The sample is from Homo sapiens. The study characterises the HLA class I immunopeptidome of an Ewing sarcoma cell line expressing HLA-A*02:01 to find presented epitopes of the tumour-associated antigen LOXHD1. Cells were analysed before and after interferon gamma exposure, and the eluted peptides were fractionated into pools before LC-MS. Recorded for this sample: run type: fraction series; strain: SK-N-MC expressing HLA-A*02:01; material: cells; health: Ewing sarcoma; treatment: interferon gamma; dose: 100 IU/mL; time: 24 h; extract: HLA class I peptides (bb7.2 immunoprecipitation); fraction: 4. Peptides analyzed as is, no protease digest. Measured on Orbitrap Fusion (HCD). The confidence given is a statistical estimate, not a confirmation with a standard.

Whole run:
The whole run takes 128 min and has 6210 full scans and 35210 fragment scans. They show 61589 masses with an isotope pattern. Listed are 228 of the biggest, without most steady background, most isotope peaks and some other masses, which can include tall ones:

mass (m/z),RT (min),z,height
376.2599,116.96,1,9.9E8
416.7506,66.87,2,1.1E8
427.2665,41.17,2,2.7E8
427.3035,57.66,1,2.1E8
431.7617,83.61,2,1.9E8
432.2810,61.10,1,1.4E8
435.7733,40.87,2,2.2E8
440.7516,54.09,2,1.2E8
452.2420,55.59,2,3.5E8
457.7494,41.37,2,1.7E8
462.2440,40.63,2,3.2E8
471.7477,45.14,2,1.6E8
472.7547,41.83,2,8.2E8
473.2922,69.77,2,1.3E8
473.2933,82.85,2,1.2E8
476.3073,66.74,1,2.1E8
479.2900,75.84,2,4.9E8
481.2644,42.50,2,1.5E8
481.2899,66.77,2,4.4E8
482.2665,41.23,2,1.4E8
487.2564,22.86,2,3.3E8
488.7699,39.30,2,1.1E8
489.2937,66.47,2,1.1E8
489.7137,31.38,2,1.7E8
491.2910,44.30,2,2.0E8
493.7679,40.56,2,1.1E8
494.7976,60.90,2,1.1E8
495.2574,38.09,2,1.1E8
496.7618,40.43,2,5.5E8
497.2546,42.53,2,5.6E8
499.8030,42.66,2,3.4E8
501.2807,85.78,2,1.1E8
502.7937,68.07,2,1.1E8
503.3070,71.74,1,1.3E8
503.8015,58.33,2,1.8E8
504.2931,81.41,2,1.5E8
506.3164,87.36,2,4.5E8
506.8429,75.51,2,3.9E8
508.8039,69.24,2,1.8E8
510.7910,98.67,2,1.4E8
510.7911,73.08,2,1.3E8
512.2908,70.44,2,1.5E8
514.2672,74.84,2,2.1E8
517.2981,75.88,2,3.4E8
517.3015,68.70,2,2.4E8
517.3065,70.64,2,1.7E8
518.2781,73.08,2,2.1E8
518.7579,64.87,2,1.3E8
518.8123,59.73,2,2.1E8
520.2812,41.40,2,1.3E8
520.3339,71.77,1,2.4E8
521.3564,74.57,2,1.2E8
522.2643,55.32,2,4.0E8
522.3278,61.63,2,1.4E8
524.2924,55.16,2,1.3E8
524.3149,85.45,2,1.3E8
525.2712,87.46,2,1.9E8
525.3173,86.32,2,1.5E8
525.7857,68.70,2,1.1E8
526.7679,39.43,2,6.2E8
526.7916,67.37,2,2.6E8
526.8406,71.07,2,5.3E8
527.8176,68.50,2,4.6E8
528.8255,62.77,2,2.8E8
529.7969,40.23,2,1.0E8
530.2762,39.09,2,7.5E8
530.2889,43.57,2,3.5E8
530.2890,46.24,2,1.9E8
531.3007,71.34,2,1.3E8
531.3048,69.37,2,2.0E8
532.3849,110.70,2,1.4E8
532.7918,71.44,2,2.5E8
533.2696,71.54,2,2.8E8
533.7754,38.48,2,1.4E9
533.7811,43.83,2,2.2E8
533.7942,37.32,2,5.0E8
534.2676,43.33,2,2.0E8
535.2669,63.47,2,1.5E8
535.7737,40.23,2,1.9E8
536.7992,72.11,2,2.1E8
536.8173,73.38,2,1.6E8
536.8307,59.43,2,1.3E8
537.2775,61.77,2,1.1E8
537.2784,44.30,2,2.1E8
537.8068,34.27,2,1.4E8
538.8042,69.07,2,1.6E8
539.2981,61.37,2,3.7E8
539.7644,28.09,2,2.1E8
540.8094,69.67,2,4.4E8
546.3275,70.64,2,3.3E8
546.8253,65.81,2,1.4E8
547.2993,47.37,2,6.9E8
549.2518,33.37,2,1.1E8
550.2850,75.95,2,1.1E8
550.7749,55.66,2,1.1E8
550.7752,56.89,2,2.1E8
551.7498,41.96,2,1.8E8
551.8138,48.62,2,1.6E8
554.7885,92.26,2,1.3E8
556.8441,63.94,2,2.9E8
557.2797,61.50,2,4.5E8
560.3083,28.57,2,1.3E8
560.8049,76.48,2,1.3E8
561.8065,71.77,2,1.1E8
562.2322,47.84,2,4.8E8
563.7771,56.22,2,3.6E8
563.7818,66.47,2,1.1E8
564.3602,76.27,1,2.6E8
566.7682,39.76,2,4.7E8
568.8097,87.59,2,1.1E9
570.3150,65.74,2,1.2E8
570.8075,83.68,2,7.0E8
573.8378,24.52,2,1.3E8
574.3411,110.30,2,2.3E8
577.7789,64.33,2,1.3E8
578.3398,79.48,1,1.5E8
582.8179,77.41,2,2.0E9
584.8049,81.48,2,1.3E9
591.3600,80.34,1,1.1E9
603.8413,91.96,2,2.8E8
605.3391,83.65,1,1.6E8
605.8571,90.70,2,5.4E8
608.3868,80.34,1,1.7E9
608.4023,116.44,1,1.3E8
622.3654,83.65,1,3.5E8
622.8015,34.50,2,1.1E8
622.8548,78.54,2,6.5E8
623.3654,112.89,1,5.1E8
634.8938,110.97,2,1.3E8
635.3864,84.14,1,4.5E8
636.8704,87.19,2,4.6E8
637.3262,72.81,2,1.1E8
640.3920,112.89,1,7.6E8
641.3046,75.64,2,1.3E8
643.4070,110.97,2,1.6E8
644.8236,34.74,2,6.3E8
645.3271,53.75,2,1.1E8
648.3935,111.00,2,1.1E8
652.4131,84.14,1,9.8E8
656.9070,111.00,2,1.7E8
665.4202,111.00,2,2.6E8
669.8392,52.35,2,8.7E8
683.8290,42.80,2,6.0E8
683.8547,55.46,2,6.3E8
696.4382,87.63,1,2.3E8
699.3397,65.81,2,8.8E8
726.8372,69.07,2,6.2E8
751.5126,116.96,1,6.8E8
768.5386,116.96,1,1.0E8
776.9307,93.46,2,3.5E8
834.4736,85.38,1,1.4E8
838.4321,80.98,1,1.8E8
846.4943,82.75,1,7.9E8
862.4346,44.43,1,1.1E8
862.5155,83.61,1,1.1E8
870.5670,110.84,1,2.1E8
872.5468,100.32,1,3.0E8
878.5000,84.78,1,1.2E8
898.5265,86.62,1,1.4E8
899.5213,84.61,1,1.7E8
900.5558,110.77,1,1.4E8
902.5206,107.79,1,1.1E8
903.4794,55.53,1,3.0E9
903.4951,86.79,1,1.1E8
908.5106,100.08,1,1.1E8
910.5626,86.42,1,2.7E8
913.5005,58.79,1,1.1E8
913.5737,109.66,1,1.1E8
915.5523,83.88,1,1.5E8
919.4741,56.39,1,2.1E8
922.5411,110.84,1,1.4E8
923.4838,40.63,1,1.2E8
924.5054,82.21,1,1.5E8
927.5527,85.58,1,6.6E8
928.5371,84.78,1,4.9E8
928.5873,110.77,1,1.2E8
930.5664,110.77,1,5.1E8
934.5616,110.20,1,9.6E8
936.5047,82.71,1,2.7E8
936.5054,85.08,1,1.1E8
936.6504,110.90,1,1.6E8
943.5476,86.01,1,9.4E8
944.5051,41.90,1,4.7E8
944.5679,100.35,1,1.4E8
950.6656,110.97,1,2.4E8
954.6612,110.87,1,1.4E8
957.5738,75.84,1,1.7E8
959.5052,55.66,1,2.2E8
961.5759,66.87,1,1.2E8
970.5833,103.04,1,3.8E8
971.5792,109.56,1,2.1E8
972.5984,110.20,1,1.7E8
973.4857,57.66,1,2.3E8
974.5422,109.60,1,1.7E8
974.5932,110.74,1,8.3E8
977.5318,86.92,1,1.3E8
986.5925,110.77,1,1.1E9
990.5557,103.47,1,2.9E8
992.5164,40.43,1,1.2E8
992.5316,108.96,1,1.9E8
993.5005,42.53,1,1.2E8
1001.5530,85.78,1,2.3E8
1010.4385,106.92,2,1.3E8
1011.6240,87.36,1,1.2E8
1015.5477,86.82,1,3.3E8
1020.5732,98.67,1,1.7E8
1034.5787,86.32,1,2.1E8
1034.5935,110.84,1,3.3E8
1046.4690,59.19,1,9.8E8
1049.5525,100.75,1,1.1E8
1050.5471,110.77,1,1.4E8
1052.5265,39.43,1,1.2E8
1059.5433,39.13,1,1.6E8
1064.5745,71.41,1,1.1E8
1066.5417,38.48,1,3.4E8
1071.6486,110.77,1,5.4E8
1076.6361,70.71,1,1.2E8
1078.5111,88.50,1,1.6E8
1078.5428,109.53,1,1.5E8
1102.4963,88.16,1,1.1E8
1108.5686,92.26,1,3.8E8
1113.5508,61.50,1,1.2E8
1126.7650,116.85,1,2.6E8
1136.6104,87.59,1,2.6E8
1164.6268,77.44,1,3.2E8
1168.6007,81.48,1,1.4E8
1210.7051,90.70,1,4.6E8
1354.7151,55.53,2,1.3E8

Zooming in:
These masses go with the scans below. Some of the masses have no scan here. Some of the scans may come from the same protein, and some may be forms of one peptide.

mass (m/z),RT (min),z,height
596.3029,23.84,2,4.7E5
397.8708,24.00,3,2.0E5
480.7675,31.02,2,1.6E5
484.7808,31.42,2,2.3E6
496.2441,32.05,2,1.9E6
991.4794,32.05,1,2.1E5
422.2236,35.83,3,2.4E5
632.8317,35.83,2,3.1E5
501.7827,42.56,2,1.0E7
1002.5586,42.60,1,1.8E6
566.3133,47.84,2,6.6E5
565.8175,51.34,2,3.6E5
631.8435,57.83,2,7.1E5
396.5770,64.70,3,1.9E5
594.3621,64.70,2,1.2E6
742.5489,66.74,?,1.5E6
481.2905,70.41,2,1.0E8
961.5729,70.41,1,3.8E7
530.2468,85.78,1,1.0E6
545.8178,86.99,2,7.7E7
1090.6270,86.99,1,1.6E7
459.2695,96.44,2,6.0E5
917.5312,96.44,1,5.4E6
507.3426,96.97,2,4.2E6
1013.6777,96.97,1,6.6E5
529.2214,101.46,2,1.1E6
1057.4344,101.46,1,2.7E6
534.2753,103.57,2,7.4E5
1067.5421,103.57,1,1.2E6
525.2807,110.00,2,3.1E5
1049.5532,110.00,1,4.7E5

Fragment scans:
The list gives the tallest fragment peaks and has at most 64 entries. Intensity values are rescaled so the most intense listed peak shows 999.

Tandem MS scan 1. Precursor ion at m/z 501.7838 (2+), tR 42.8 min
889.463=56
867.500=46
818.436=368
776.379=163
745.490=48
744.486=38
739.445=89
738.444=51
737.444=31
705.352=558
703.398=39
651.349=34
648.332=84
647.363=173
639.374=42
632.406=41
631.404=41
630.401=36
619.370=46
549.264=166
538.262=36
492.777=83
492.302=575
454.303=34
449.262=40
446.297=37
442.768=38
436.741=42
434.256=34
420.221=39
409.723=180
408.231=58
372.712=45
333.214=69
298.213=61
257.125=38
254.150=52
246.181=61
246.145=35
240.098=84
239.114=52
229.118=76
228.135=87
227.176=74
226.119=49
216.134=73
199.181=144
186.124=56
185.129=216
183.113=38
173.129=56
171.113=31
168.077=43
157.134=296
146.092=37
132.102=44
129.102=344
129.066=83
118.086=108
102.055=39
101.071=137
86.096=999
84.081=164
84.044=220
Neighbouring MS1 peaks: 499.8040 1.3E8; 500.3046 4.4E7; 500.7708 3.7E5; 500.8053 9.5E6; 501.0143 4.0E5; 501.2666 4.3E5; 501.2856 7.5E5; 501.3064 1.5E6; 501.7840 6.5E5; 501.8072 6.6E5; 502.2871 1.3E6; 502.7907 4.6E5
Best match: ALLGVERASS
Certainty: 99%
Other contenders: none close
What each peak is: E-H2O immonium at 84.044 | L/I immonium at 86.096 | E immonium at 102.055 | a2 at 157.134 | internal LG at 171.113 | b2 at 185.129 | internal LL-CO at 199.181 | internal LL at 227.176 | internal VE at 229.118 | b3 at 298.213 | y8²⁺ at 409.723 | y4 at 420.221 | b9²⁺ at 449.262 | b5 at 454.303 | precursor-H2O²⁺ at 492.777 | y5 at 549.264 | y6 at 648.332 | y7 at 705.352 | b7 at 739.445 | y8 at 818.436

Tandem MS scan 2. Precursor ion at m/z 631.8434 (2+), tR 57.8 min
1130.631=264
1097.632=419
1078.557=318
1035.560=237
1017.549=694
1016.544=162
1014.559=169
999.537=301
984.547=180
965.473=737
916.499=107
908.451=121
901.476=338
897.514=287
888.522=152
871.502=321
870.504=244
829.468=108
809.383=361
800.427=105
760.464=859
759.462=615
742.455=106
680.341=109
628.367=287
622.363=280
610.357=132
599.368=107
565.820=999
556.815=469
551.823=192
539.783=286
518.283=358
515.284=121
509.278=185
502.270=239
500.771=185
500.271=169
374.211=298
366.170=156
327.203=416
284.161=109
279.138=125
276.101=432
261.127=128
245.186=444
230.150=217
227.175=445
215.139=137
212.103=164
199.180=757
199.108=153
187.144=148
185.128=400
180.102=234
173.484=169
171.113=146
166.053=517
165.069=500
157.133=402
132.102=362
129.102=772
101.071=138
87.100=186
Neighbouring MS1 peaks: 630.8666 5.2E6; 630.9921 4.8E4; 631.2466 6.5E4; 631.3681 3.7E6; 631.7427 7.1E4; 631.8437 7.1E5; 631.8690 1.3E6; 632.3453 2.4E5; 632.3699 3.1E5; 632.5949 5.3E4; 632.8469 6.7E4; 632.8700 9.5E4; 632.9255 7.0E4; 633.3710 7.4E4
Compared with scan 1, this peptide measures about 260.12 Da heavier. Recurring here: that scan's b2. Shifted by that mass: that scan's y4 to 680.341 (y6 here), y5 to 809.383 (y7 here), y6 to 908.451 (y8 here), y7 to 965.473 (y9 here), y8 to 1078.557 (y10 here).
Best match: ALLGVERASSLM[Oxidation]
Certainty: 99%
Other contenders: none close
What each peak is: a2 at 157.133 | y1 at 166.053 | b2 at 185.128 | y2-CH4SO at 215.139 | y2-H2O at 261.127 | y2 at 279.138 | y3 at 366.170 | y10²⁺ at 539.783 | y6 at 680.341 | y7 at 809.383 | b9 at 897.514 | y9-CH4SO at 901.476 | y8 at 908.451 | y9 at 965.473 | b10 at 984.547 | y10-CH4SO at 1014.559 | y10 at 1078.557 | b11 at 1097.632

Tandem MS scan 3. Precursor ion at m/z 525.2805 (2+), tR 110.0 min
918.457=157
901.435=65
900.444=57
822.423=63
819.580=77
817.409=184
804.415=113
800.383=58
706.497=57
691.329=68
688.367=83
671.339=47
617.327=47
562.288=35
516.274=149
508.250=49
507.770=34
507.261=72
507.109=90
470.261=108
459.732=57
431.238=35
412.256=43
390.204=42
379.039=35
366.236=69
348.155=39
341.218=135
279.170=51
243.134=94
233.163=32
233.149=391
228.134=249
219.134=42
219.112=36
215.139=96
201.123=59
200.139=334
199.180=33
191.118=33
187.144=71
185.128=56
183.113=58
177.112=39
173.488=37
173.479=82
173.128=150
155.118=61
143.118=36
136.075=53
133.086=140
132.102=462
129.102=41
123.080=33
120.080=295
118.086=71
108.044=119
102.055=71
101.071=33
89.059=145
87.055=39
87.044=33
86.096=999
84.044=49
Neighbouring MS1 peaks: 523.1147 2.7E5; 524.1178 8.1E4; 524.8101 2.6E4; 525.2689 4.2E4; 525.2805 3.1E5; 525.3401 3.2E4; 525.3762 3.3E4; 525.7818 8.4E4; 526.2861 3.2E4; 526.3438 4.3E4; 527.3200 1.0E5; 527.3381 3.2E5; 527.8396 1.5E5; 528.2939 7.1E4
Best match: NLLEFAETL
Certainty: 99%
Other contenders: none close
What each peak is: E-H2O immonium at 84.044 | L/I immonium at 86.096 | a1 at 87.055 | E immonium at 102.055 | F immonium at 120.080 | y1 at 132.102 | internal FA-CO at 191.118 | a2 at 200.139 | y2-H2O at 215.139 | internal FA at 219.112 | b2 at 228.134 | y2 at 233.149 | internal LE at 243.134 | b3 at 341.218 | internal EFA at 348.155 | internal LEF at 390.204 | b4 at 470.261 | precursor-H2O²⁺ at 516.274 | y5-H2O at 562.288 | b5 at 617.327 | b6-NH3 at 671.339 | b6 at 688.367 | y6-H2O at 691.329 | b7-NH3 at 800.383 | y7-H2O at 804.415 | b7 at 817.409 | y7 at 822.423 | b8-H2O at 900.444 | b8-NH3 at 901.435 | b8 at 918.457

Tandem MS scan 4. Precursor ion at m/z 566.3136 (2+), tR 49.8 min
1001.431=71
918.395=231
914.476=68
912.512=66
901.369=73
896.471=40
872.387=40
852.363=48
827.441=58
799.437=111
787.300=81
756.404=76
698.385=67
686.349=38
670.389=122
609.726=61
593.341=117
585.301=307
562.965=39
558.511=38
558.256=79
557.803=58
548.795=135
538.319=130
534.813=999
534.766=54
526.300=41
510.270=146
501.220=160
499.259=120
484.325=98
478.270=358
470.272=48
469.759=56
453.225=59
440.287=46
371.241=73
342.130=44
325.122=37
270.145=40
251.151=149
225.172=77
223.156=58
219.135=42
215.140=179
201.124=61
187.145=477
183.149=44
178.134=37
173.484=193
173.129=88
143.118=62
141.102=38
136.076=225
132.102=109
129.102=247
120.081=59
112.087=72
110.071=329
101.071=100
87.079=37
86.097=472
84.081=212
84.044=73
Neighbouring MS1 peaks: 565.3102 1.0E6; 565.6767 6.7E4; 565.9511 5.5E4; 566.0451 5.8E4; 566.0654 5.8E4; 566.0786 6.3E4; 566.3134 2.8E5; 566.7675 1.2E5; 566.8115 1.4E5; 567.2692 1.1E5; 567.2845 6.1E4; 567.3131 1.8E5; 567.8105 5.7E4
Best match: no reliable match

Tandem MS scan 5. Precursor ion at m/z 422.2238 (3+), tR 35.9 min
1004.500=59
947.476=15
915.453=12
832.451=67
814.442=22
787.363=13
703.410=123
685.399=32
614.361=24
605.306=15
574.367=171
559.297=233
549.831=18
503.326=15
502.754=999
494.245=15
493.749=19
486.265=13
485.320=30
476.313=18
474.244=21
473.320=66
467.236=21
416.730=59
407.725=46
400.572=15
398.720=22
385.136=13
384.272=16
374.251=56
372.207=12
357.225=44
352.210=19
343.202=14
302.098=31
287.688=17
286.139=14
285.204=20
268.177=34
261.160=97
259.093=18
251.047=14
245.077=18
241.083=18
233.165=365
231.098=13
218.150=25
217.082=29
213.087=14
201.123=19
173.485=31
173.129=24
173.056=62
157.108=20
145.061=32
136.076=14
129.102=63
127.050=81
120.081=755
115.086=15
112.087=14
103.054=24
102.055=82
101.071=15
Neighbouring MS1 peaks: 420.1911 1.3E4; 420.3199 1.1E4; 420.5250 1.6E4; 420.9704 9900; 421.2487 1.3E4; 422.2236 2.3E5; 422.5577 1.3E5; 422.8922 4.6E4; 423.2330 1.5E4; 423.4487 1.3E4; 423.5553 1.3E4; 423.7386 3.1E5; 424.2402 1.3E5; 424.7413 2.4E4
Best match: FLGDEETVRKA
Certainty: 99%
Other contenders: none close
What each peak is: E immonium at 102.055 | R-NH3 immonium at 112.087 | F immonium at 120.081 | internal GD-CO at 145.061 | internal GD at 173.056 | y2-NH3 at 201.123 | internal ET-H2O at 213.087 | internal DE-CO at 217.082 | y2 at 218.150 | internal ET at 231.098 | a2 at 233.165 | internal EE-H2O at 241.083 | internal DE at 245.077 | internal EE at 259.093 | b2 at 261.160 | internal RK at 285.204 | internal LGD at 286.139 | y5²⁺ at 287.688 | internal GDE at 302.098 | y6-H2O²⁺ at 343.202 | y6²⁺ at 352.210 | y3-NH3 at 357.225 | y3 at 374.251 | internal VRK at 384.272 | y7-H2O²⁺ at 407.725 | y7²⁺ at 416.730 | y4 at 473.320 | y8²⁺ at 474.244 | internal TVRK at 485.320 | internal ETVR at 486.265 | y9-H2O²⁺ at 493.749 | y9-NH3²⁺ at 494.245 | y9²⁺ at 502.754 | y10²⁺ at 559.297 | y5 at 574.367 | y6-H2O at 685.399 | y6 at 703.410 | y7-H2O at 814.442 | y7 at 832.451 | y8 at 947.476 | y9 at 1004.500

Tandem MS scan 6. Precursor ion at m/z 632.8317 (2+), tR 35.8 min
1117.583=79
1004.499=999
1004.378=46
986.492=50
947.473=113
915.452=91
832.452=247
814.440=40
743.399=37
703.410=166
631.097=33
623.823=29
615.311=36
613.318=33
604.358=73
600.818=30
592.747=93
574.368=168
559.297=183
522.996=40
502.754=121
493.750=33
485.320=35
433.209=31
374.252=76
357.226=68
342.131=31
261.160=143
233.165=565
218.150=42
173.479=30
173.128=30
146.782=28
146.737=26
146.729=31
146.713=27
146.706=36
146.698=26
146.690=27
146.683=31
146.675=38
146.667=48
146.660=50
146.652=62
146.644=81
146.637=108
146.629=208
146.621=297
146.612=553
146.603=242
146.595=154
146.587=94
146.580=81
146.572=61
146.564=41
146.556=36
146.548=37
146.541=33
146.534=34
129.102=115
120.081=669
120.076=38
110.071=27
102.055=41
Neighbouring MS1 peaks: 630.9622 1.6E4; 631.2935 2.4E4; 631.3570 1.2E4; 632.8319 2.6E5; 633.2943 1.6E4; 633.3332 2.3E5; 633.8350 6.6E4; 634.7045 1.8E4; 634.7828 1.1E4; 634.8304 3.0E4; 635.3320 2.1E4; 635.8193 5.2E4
The same neutral mass as scan 5, in a different charge state and at about the same time. The peaks in common include scan 5's y3, y5, y6, y7, y8, y9, y9²⁺ and y10²⁺.
Best match: FLGDEETVRKA
Certainty: 99%
Other contenders: none close
What each peak is: E immonium at 102.055 | F immonium at 120.081 | y2 at 218.150 | a2 at 233.165 | b2 at 261.160 | y3-NH3 at 357.226 | y3 at 374.252 | b4 at 433.209 | internal TVRK at 485.320 | y9-H2O²⁺ at 493.750 | y9²⁺ at 502.754 | y10²⁺ at 559.297 | y5 at 574.368 | precursor-H2O²⁺ at 623.823 | y6 at 703.410 | y7-H2O at 814.440 | y7 at 832.452 | y8 at 947.473 | y9-H2O at 986.492 | y9 at 1004.499 | y10 at 1117.583

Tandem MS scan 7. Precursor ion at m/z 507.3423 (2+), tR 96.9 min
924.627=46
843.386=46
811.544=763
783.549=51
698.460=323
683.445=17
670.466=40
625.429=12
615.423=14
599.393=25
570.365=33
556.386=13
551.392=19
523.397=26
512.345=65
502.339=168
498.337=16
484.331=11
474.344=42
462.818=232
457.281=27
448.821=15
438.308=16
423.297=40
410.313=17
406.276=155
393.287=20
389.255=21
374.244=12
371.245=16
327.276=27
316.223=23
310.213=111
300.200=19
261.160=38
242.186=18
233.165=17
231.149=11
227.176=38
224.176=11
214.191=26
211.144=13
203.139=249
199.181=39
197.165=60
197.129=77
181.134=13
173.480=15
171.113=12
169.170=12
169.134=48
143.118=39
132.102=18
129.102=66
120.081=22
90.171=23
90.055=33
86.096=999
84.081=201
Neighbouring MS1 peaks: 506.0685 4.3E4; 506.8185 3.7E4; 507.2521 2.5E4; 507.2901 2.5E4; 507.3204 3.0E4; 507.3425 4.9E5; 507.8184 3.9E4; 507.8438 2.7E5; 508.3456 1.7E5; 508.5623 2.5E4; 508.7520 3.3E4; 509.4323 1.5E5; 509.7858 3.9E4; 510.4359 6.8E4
Best match: KIFLPVLLA
Certainty: 99%
Other contenders: none close
What each peak is: K-NH3 immonium at 84.081 | L/I immonium at 86.096 | y1 at 90.055 | F immonium at 120.081 | internal PV-CO at 169.134 | internal PV at 197.129 | internal LL-CO at 199.181 | y2 at 203.139 | internal LP at 211.144 | a2 at 214.191 | b2-H2O at 224.176 | internal LL at 227.176 | internal IF-CO at 233.165 | b2 at 242.186 | internal IF at 261.160 | b5²⁺ at 300.200 | internal LPV at 310.213 | y3 at 316.223 | b3-H2O at 371.245 | internal IFL at 374.244 | b3 at 389.255 | b7²⁺ at 406.276 | internal LPVL at 423.297 | internal FLPV at 457.281 | b8²⁺ at 462.818 | a4 at 474.344 | b4-H2O at 484.331 | precursor-H2O²⁺ at 498.337 | b4 at 502.339 | y5 at 512.345 | b5 at 599.393 | y6 at 625.429 | a6 at 670.466 | b6 at 698.460 | a7 at 783.549 | b7 at 811.544 | b8 at 924.627

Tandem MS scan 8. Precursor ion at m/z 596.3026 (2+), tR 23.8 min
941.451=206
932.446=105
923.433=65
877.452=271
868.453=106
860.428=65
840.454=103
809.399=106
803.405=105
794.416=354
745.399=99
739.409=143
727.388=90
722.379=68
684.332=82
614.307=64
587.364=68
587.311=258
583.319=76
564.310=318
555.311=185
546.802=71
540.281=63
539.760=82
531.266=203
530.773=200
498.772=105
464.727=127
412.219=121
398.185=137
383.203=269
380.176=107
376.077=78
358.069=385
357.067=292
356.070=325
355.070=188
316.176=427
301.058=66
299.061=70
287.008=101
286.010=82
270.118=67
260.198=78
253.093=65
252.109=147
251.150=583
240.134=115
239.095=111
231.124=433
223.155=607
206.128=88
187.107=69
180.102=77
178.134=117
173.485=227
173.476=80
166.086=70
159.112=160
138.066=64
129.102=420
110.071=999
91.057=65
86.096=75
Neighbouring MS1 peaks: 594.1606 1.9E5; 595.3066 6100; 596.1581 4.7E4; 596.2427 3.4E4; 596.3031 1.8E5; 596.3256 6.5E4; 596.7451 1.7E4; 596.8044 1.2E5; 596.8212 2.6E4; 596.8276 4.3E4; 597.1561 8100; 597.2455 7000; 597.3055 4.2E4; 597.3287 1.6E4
Best match: HLM[Oxidation]PEGKHNL
Certainty: 90%
Other contenders: none close
What each peak is: L/I immonium at 86.096 | H immonium at 110.071 | a2 at 223.155 | b2 at 251.150 | b3-H2O at 380.176 | y3 at 383.203 | b3 at 398.185 | internal PEGK at 412.219 | b8-H2O²⁺ at 464.727 | b7-CH4SO at 745.399 | y7 at 794.416 | b7 at 809.399 | y8-CH4SO at 877.452 | y8-H2O at 923.433 | y8 at 941.451

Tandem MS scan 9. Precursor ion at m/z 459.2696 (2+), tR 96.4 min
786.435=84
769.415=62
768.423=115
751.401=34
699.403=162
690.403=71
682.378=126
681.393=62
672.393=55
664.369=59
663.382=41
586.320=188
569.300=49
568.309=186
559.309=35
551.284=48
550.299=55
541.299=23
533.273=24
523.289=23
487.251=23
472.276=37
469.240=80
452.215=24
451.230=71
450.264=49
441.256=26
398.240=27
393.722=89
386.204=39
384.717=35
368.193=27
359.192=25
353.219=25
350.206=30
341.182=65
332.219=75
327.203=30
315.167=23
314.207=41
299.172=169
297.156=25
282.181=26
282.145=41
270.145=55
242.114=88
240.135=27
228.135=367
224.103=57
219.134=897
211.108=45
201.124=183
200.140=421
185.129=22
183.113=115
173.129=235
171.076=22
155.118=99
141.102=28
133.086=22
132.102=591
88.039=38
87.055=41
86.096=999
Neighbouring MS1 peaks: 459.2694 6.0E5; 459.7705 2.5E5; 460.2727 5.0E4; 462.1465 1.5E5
Best match: NLASTVLSL
Certainty: 99%
Other contenders: none close
What each peak is: L/I immonium at 86.096 | a1 at 87.055 | y1 at 132.102 | internal LA at 185.129 | a2 at 200.140 | y2-H2O at 201.124 | b2-NH3 at 211.108 | y2 at 219.134 | b2 at 228.135 | b3-NH3 at 282.145 | b3 at 299.172 | y3-H2O at 314.207 | y3 at 332.219 | internal ASTV at 359.192 | b4-H2O at 368.193 | b4 at 386.204 | precursor-H2O²⁺ at 450.264 | b5-H2O at 469.240 | b5 at 487.251 | b6-H2O at 568.309 | b6 at 586.320 | y7-H2O at 672.393 | b7-H2O at 681.393 | b7-NH3 at 682.378 | y7 at 690.403 | b7 at 699.403 | b8-H2O at 768.423 | b8-NH3 at 769.415 | b8 at 786.435

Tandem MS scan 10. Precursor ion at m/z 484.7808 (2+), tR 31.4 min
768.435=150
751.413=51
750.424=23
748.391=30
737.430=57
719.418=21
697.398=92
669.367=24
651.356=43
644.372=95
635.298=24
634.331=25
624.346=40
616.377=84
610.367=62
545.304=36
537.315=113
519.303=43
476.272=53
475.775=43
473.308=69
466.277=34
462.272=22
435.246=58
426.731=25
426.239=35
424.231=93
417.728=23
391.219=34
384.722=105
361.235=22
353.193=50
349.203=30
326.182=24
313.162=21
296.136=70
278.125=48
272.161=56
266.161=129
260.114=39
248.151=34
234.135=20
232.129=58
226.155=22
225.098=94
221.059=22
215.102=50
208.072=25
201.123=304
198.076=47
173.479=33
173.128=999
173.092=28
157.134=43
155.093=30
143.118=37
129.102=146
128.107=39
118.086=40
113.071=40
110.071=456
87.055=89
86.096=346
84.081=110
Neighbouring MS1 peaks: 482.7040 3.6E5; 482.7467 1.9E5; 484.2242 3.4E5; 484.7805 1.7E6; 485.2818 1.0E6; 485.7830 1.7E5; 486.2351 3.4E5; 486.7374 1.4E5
Best match: SLASHKINV
Certainty: 99%
Other contenders: none close
What each peak is: K-NH3 immonium at 84.081 | L/I immonium at 86.096 | N immonium at 87.055 | H immonium at 110.071 | y1 at 118.086 | a2 at 173.128 | b2 at 201.123 | y2-NH3 at 215.102 | internal SH at 225.098 | y2 at 232.129 | internal HK at 266.161 | b3 at 272.161 | internal ASH-H2O at 278.125 | internal ASH at 296.136 | y6²⁺ at 349.203 | internal SHK at 353.193 | y7²⁺ at 384.722 | b8-NH3²⁺ at 417.728 | internal ASHK at 424.231 | b8²⁺ at 426.239 | internal SHKI at 466.277 | y4 at 473.308 | precursor-H2O²⁺ at 475.775 | y5 at 610.367 | b6 at 624.346 | y6 at 697.398 | b7-H2O at 719.418 | b7 at 737.430 | y7-H2O at 750.424 | y7-NH3 at 751.413 | y7 at 768.435

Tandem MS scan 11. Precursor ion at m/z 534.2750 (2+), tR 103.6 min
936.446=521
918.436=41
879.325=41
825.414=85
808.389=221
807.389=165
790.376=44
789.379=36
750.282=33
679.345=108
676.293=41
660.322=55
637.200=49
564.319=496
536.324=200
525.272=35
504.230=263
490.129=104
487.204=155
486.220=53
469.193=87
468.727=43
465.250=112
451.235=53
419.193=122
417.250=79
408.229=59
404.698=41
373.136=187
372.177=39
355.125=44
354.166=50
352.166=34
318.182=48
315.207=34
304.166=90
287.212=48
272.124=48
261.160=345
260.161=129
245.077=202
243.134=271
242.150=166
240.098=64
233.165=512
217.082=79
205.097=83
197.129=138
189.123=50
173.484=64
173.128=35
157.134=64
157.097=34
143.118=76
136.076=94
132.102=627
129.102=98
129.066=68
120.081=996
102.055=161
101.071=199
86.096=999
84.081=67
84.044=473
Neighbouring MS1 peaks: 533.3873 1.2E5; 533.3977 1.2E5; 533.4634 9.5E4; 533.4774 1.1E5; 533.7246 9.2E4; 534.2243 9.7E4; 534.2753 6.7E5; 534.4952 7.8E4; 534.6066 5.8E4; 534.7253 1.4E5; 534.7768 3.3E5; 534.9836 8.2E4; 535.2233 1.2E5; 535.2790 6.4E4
Best match: FLFGVDEQL
Certainty: 99%
Other contenders: none close
What each peak is: E-H2O immonium at 84.044 | L/I immonium at 86.096 | Q immonium at 101.071 | E immonium at 102.055 | F immonium at 120.081 | internal GV-CO at 129.102 | y1 at 132.102 | internal GV at 157.097 | internal FG at 205.097 | internal DE-CO at 217.082 | a2 at 233.165 | y2-H2O at 242.150 | y2-NH3 at 243.134 | internal DE at 245.077 | y2 at 260.161 | b2 at 261.160 | internal GVD at 272.124 | internal FGV at 304.166 | internal LFG at 318.182 | internal DEQ-H2O at 355.125 | y3-NH3 at 372.177 | internal DEQ at 373.136 | b3 at 408.229 | internal LFGV at 417.250 | internal FGVD at 419.193 | b4 at 465.250 | y4-H2O at 486.220 | y4-NH3 at 487.204 | y4 at 504.230 | precursor-H2O²⁺ at 525.272 | a5 at 536.324 | b5 at 564.319 | y6 at 660.322 | b6 at 679.345 | y7-H2O at 789.379 | b7-H2O at 790.376 | y7 at 807.389 | b7 at 808.389 | b8-H2O at 918.436 | b8 at 936.446

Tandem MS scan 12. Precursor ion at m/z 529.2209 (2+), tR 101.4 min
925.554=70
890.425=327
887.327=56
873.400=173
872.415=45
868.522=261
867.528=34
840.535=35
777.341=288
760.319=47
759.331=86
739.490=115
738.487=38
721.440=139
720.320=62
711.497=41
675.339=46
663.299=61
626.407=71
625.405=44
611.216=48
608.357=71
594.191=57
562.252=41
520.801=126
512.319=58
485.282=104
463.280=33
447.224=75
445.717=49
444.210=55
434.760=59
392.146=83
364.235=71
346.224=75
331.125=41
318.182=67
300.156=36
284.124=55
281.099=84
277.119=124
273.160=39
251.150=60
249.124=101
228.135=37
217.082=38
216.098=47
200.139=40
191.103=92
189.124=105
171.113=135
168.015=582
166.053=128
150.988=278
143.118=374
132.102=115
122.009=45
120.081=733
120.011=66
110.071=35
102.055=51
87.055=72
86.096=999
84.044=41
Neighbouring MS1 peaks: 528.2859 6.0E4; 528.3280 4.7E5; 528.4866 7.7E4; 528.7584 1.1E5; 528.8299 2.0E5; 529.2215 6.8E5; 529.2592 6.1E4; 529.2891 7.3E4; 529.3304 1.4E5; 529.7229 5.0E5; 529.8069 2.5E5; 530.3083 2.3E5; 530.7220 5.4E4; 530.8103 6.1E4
Best match: STCTMSEWI
Certainty: 85%
Other contenders: anything else (prob. 15%)
What each peak is: E-H2O immonium at 84.044 | L/I immonium at 86.096 | E immonium at 102.055 | y1 at 132.102 | y2 at 318.182 | y3 at 447.224 | b6 at 611.216
Probably co-isolated: RLLEILEGL/2 at m/z 528.33, with y2 at 189.124 | b4 at 512.319 | b5 at 625.405 | b6 at 738.487 | b7 at 867.528

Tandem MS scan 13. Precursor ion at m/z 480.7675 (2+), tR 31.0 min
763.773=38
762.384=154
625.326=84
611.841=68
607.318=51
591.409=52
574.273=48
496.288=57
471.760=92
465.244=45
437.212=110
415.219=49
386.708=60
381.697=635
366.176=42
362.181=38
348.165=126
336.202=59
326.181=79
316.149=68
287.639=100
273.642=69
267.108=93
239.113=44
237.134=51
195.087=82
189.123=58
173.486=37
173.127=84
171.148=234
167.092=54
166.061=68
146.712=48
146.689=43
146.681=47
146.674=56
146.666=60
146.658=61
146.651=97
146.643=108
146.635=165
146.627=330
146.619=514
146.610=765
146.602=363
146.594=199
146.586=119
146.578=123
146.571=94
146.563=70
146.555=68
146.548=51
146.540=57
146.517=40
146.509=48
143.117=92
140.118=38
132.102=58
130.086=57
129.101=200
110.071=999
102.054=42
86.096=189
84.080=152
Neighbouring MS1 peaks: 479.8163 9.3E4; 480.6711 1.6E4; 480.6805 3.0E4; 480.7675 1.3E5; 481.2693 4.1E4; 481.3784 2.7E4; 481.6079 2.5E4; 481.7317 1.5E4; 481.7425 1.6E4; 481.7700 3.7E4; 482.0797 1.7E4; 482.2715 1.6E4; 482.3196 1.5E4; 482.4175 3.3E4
Best match: VVHEIGHGI
Certainty: 99%
Other contenders: none close
What each peak is: L/I immonium at 86.096 | E immonium at 102.054 | H immonium at 110.071 | y1 at 132.102 | a2 at 171.148 | y2 at 189.123 | y3 at 326.181 | b3 at 336.202 | internal VHE-H2O at 348.165 | internal VHE at 366.176 | y7²⁺ at 381.697 | b7²⁺ at 386.708 | b8²⁺ at 415.219 | internal HEIG at 437.212 | b4 at 465.244 | precursor-H2O²⁺ at 471.760 | y5 at 496.288 | y6-H2O at 607.318 | y6 at 625.326 | y7 at 762.384

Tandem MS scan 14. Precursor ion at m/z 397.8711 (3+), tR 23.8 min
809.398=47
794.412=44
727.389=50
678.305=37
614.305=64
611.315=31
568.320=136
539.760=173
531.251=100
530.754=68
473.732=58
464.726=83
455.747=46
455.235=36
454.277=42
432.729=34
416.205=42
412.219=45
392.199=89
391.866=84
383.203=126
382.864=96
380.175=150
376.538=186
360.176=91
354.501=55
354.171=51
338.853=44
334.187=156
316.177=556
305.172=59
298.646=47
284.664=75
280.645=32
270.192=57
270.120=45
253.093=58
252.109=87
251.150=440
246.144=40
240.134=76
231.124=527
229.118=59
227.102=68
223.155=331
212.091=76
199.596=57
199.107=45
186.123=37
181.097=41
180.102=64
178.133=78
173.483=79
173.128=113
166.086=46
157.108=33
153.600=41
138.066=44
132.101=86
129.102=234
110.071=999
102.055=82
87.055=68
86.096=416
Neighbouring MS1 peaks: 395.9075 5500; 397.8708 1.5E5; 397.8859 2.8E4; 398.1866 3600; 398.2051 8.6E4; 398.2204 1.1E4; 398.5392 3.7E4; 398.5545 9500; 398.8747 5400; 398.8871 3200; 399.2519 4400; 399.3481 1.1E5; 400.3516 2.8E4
The same neutral mass as scan 8, in a different charge state and at about the same time. The peaks in common include that scan's b2, b7, y3 and y7.
Best match: HLM[Oxidation]PEGKHNL
Certainty: 99%
Other contenders: none close
What each peak is: L/I immonium at 86.096 | N immonium at 87.055 | E immonium at 102.055 | H immonium at 110.071 | y1 at 132.101 | internal GK at 186.123 | internal PE-CO at 199.107 | b3²⁺ at 199.596 | a2 at 223.155 | internal PE at 227.102 | y2-NH3 at 229.118 | y2 at 246.144 | b2 at 251.150 | internal HN at 252.109 | y5²⁺ at 284.664 | b3-CH4SO at 334.187 | precursor-CH4SO³⁺ at 376.538 | b3-H2O at 380.175 | y3 at 383.203 | precursor-H2O³⁺ at 391.866 | precursor-H2O³⁺ iso1 at 392.199 | internal PEGK at 412.219 | b8-H2O²⁺ at 464.726 | b8²⁺ at 473.732 | b9²⁺ at 530.754 | y5 at 568.320 | y7 at 794.412 | b7 at 809.398

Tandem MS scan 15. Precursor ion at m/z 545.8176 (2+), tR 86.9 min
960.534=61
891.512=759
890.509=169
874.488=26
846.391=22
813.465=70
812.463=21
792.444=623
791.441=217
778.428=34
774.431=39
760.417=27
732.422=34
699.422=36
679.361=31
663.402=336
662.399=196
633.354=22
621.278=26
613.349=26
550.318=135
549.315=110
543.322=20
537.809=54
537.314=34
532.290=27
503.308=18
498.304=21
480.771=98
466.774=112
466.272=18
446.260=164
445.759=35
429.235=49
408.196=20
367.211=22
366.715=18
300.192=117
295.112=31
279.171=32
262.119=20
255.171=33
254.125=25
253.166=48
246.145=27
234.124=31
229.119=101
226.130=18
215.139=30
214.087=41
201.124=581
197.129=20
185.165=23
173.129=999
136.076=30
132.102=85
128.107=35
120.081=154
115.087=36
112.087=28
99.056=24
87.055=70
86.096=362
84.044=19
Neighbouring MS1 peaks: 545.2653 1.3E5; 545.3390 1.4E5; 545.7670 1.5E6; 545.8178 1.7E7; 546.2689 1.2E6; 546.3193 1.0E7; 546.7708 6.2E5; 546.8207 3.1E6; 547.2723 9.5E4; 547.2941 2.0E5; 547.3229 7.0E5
Best match: SLVEIRNFL
Certainty: 99%
Other contenders: none close
What each peak is: E-H2O immonium at 84.044 | L/I immonium at 86.096 | N immonium at 87.055 | R-NH3 immonium at 112.087 | F immonium at 120.081 | y1 at 132.102 | a2 at 173.129 | b2 at 201.124 | internal VE at 229.119 | internal NF-CO at 234.124 | internal NF at 262.119 | y2 at 279.171 | b3 at 300.192 | b4 at 429.235 | y7²⁺ at 445.759 | internal VEIR at 498.304 | y4-NH3 at 532.290 | y4 at 549.315 | y5 at 662.399 | y6 at 791.441 | b7 at 812.463 | y7 at 890.509

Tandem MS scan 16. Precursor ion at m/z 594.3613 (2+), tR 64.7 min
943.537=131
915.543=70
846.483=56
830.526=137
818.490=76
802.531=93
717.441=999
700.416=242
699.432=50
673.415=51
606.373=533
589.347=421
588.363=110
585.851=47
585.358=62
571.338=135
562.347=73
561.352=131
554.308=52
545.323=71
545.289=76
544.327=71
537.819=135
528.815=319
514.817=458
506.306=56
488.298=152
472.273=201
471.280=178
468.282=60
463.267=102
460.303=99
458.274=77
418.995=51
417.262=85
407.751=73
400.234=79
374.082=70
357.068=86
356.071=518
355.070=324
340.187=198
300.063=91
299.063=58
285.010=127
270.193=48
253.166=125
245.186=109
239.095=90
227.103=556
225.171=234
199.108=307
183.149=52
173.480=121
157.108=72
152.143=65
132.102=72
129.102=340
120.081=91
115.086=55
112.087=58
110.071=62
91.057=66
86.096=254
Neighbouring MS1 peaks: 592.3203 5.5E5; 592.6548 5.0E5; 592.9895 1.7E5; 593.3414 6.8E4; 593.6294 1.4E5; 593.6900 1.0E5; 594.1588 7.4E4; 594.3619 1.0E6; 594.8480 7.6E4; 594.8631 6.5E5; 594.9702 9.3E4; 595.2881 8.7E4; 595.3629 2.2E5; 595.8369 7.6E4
Best match: RLFATKPELL
Certainty: 99%
Other contenders: none close
What each peak is: L/I immonium at 86.096 | R-NH3 immonium at 112.087 | F immonium at 120.081 | y1 at 132.102 | y2 at 245.186 | b2-NH3 at 253.166 | b2 at 270.193 | internal PEL at 340.187 | b3-NH3 at 400.234 | b7²⁺ at 407.751 | b3 at 417.262 | a4 at 460.303 | b8-H2O²⁺ at 463.267 | internal KPEL at 468.282 | y4 at 471.280 | b8²⁺ at 472.273 | b4 at 488.298 | b9²⁺ at 528.815 | a5 at 561.352 | b5-H2O at 571.338 | precursor-H2O²⁺ at 585.358 | precursor-NH3²⁺ at 585.851 | b5 at 589.347 | b6-H2O at 699.432 | b6 at 717.441 | a8 at 915.543 | b8 at 943.537

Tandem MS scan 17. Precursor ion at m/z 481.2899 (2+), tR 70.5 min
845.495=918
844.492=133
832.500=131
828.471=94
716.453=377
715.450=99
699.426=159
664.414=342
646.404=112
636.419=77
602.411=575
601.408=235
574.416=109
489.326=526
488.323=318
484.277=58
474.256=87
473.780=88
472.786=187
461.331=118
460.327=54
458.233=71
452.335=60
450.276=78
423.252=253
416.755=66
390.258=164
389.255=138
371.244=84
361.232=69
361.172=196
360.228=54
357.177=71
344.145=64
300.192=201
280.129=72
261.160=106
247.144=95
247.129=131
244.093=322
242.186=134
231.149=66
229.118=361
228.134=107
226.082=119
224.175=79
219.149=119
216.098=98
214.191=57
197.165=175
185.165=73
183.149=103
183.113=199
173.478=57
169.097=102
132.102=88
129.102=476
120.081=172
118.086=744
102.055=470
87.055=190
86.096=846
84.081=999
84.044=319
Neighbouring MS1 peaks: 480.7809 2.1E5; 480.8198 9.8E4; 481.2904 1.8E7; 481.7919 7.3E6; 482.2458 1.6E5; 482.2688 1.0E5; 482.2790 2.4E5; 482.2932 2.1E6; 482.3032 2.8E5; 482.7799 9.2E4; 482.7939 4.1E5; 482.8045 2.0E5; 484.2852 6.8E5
Best match: KLFVINEV
Certainty: 99%
Other contenders: none close
What each peak is: E-H2O immonium at 84.044 | K-NH3 immonium at 84.081 | L/I immonium at 86.096 | N immonium at 87.055 | E immonium at 102.055 | y1 at 118.086 | F immonium at 120.081 | a2 at 214.191 | b2-H2O at 224.175 | y2-H2O at 229.118 | b2 at 242.186 | y2 at 247.129 | y3-NH3 at 344.145 | internal INE at 357.177 | internal LFV at 360.228 | y3 at 361.172 | b3-H2O at 371.244 | b3 at 389.255 | a4 at 460.327 | y4 at 474.256 | b4 at 488.323 | b5 at 601.408 | b6 at 715.450 | b7 at 844.492

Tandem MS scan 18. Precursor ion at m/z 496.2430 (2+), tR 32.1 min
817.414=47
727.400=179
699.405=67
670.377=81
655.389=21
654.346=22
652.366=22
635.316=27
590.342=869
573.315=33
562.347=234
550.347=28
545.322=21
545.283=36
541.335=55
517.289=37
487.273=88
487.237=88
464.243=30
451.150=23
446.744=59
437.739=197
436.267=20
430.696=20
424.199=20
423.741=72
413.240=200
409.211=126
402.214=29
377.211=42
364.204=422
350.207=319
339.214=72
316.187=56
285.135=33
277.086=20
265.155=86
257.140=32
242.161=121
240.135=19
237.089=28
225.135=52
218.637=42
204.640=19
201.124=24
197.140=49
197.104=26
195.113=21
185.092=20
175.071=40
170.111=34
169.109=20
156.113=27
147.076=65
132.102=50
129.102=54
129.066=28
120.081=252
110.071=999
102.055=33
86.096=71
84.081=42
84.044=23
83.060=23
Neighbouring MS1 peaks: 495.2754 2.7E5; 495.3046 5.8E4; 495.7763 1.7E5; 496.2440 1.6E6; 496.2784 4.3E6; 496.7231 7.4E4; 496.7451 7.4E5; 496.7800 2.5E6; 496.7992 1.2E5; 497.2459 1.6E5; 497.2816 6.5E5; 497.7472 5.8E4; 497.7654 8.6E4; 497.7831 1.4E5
Best match: SSM[Oxidation]EKPPSL
Certainty: 99%
Other contenders: none close
What each peak is: E-H2O immonium at 84.044 | K-NH3 immonium at 84.081 | L/I immonium at 86.096 | E immonium at 102.055 | y1 at 132.102 | a2 at 147.076 | b2 at 175.071 | y2-H2O at 201.124 | y3 at 316.187 | y7-CH4SO²⁺ at 377.211 | y7²⁺ at 409.211 | y4 at 413.240 | b8²⁺ at 430.696 | b4 at 451.150 | precursor-CH4SO²⁺ at 464.243 | precursor-H2O²⁺ at 487.237 | y5 at 541.335 | y6-H2O at 652.366 | y6 at 670.377 | y7 at 817.414

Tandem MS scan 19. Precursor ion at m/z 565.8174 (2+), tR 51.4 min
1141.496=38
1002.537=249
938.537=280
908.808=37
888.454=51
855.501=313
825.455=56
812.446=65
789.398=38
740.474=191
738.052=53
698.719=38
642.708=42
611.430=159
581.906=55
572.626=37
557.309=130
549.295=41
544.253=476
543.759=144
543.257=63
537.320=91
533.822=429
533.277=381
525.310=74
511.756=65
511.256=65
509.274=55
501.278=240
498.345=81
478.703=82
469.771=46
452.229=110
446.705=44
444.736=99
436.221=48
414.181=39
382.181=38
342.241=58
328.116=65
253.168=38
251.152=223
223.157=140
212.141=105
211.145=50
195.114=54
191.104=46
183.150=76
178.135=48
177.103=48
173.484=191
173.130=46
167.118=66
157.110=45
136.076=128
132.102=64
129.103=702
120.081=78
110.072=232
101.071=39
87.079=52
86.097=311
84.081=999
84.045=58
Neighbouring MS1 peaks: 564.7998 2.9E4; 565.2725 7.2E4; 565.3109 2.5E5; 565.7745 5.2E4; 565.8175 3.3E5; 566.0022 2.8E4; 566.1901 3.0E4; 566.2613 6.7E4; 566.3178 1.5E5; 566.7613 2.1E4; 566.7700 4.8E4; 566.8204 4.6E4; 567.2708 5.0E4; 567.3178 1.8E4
Best match: KM[Oxidation]DELRPLI
Certainty: 99%
Other contenders: none close
What each peak is: E-H2O immonium at 84.045 | K-NH3 immonium at 84.081 | L/I immonium at 86.097 | y1 at 132.102 | b2-CH4SO at 212.141 | y3 at 342.241 | y4 at 498.345 | precursor-CH4SO²⁺ at 533.822 | precursor-NH3²⁺ at 557.309 | y5 at 611.430 | y6 at 740.474 | b6 at 789.398 | y7 at 855.501 | y8-CH4SO at 938.537 | y8 at 1002.537

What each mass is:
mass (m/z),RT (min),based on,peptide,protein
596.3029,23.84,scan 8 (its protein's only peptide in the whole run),HLM[Oxidation]PEGKHNL,BPHL (rests on one peptide)
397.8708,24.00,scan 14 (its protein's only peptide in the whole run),HLM[Oxidation]PEGKHNL,BPHL (rests on one peptide)
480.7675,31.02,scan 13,VVHEIGHGI,MBTPS2
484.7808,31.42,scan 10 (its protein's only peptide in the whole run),SLASHKINV,DDX31 (rests on one peptide)
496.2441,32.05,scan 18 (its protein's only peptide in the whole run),SSM[Oxidation]EKPPSL,SPAG7 (rests on one peptide)
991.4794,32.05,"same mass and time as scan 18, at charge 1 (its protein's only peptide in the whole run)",SSM[Oxidation]EKPPSL,SPAG7 (rests on one peptide)
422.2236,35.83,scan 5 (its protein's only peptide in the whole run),FLGDEETVRKA,PGAM2 (or a close relative) (rests on one peptide)
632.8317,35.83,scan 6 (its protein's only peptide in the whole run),FLGDEETVRKA,PGAM2 (or a close relative) (rests on one peptide)
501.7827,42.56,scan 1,ALLGVERASS,LY6E
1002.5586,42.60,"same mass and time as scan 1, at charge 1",ALLGVERASS,LY6E
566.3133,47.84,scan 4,unassigned,-
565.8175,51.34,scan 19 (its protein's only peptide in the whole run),KM[Oxidation]DELRPLI,OLFM1 (rests on one peptide)
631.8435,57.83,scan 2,ALLGVERASSLM[Oxidation],LY6E
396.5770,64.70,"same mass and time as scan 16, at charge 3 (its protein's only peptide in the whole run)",RLFATKPELL,ZMYM4 (rests on one peptide)
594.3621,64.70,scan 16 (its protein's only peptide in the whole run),RLFATKPELL,ZMYM4 (rests on one peptide)
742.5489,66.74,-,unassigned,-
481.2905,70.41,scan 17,KLFVINEV,BRIX1
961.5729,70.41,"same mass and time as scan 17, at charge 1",KLFVINEV,BRIX1
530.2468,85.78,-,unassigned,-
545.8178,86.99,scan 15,SLVEIRNFL,RPL9
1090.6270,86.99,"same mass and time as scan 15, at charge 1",SLVEIRNFL,RPL9
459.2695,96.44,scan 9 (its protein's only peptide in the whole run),NLASTVLSL,DHX8 (rests on one peptide)
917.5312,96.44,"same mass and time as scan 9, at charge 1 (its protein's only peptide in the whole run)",NLASTVLSL,DHX8 (rests on one peptide)
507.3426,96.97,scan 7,KIFLPVLLA,LY6E
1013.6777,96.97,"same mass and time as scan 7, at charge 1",KIFLPVLLA,LY6E
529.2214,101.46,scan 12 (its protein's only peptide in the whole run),STCTMSEWI,SPON1 (rests on one peptide)
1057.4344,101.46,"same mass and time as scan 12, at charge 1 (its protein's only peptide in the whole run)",STCTMSEWI,SPON1 (rests on one peptide)
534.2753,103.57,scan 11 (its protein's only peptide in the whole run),FLFGVDEQL,NPL (rests on one peptide)
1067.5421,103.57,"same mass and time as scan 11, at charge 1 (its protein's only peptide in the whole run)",FLFGVDEQL,NPL (rests on one peptide)
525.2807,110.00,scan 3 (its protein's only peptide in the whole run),NLLEFAETL,MYB (rests on one peptide)
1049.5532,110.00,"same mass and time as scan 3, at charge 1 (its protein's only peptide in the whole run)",NLLEFAETL,MYB (rests on one peptide)

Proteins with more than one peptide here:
- Scans 1, 2 and 7: 3 peptides of Lymphocyte antigen 6E (LY6E, Q16553). These scans cover residues 2-22 of its 131 residues.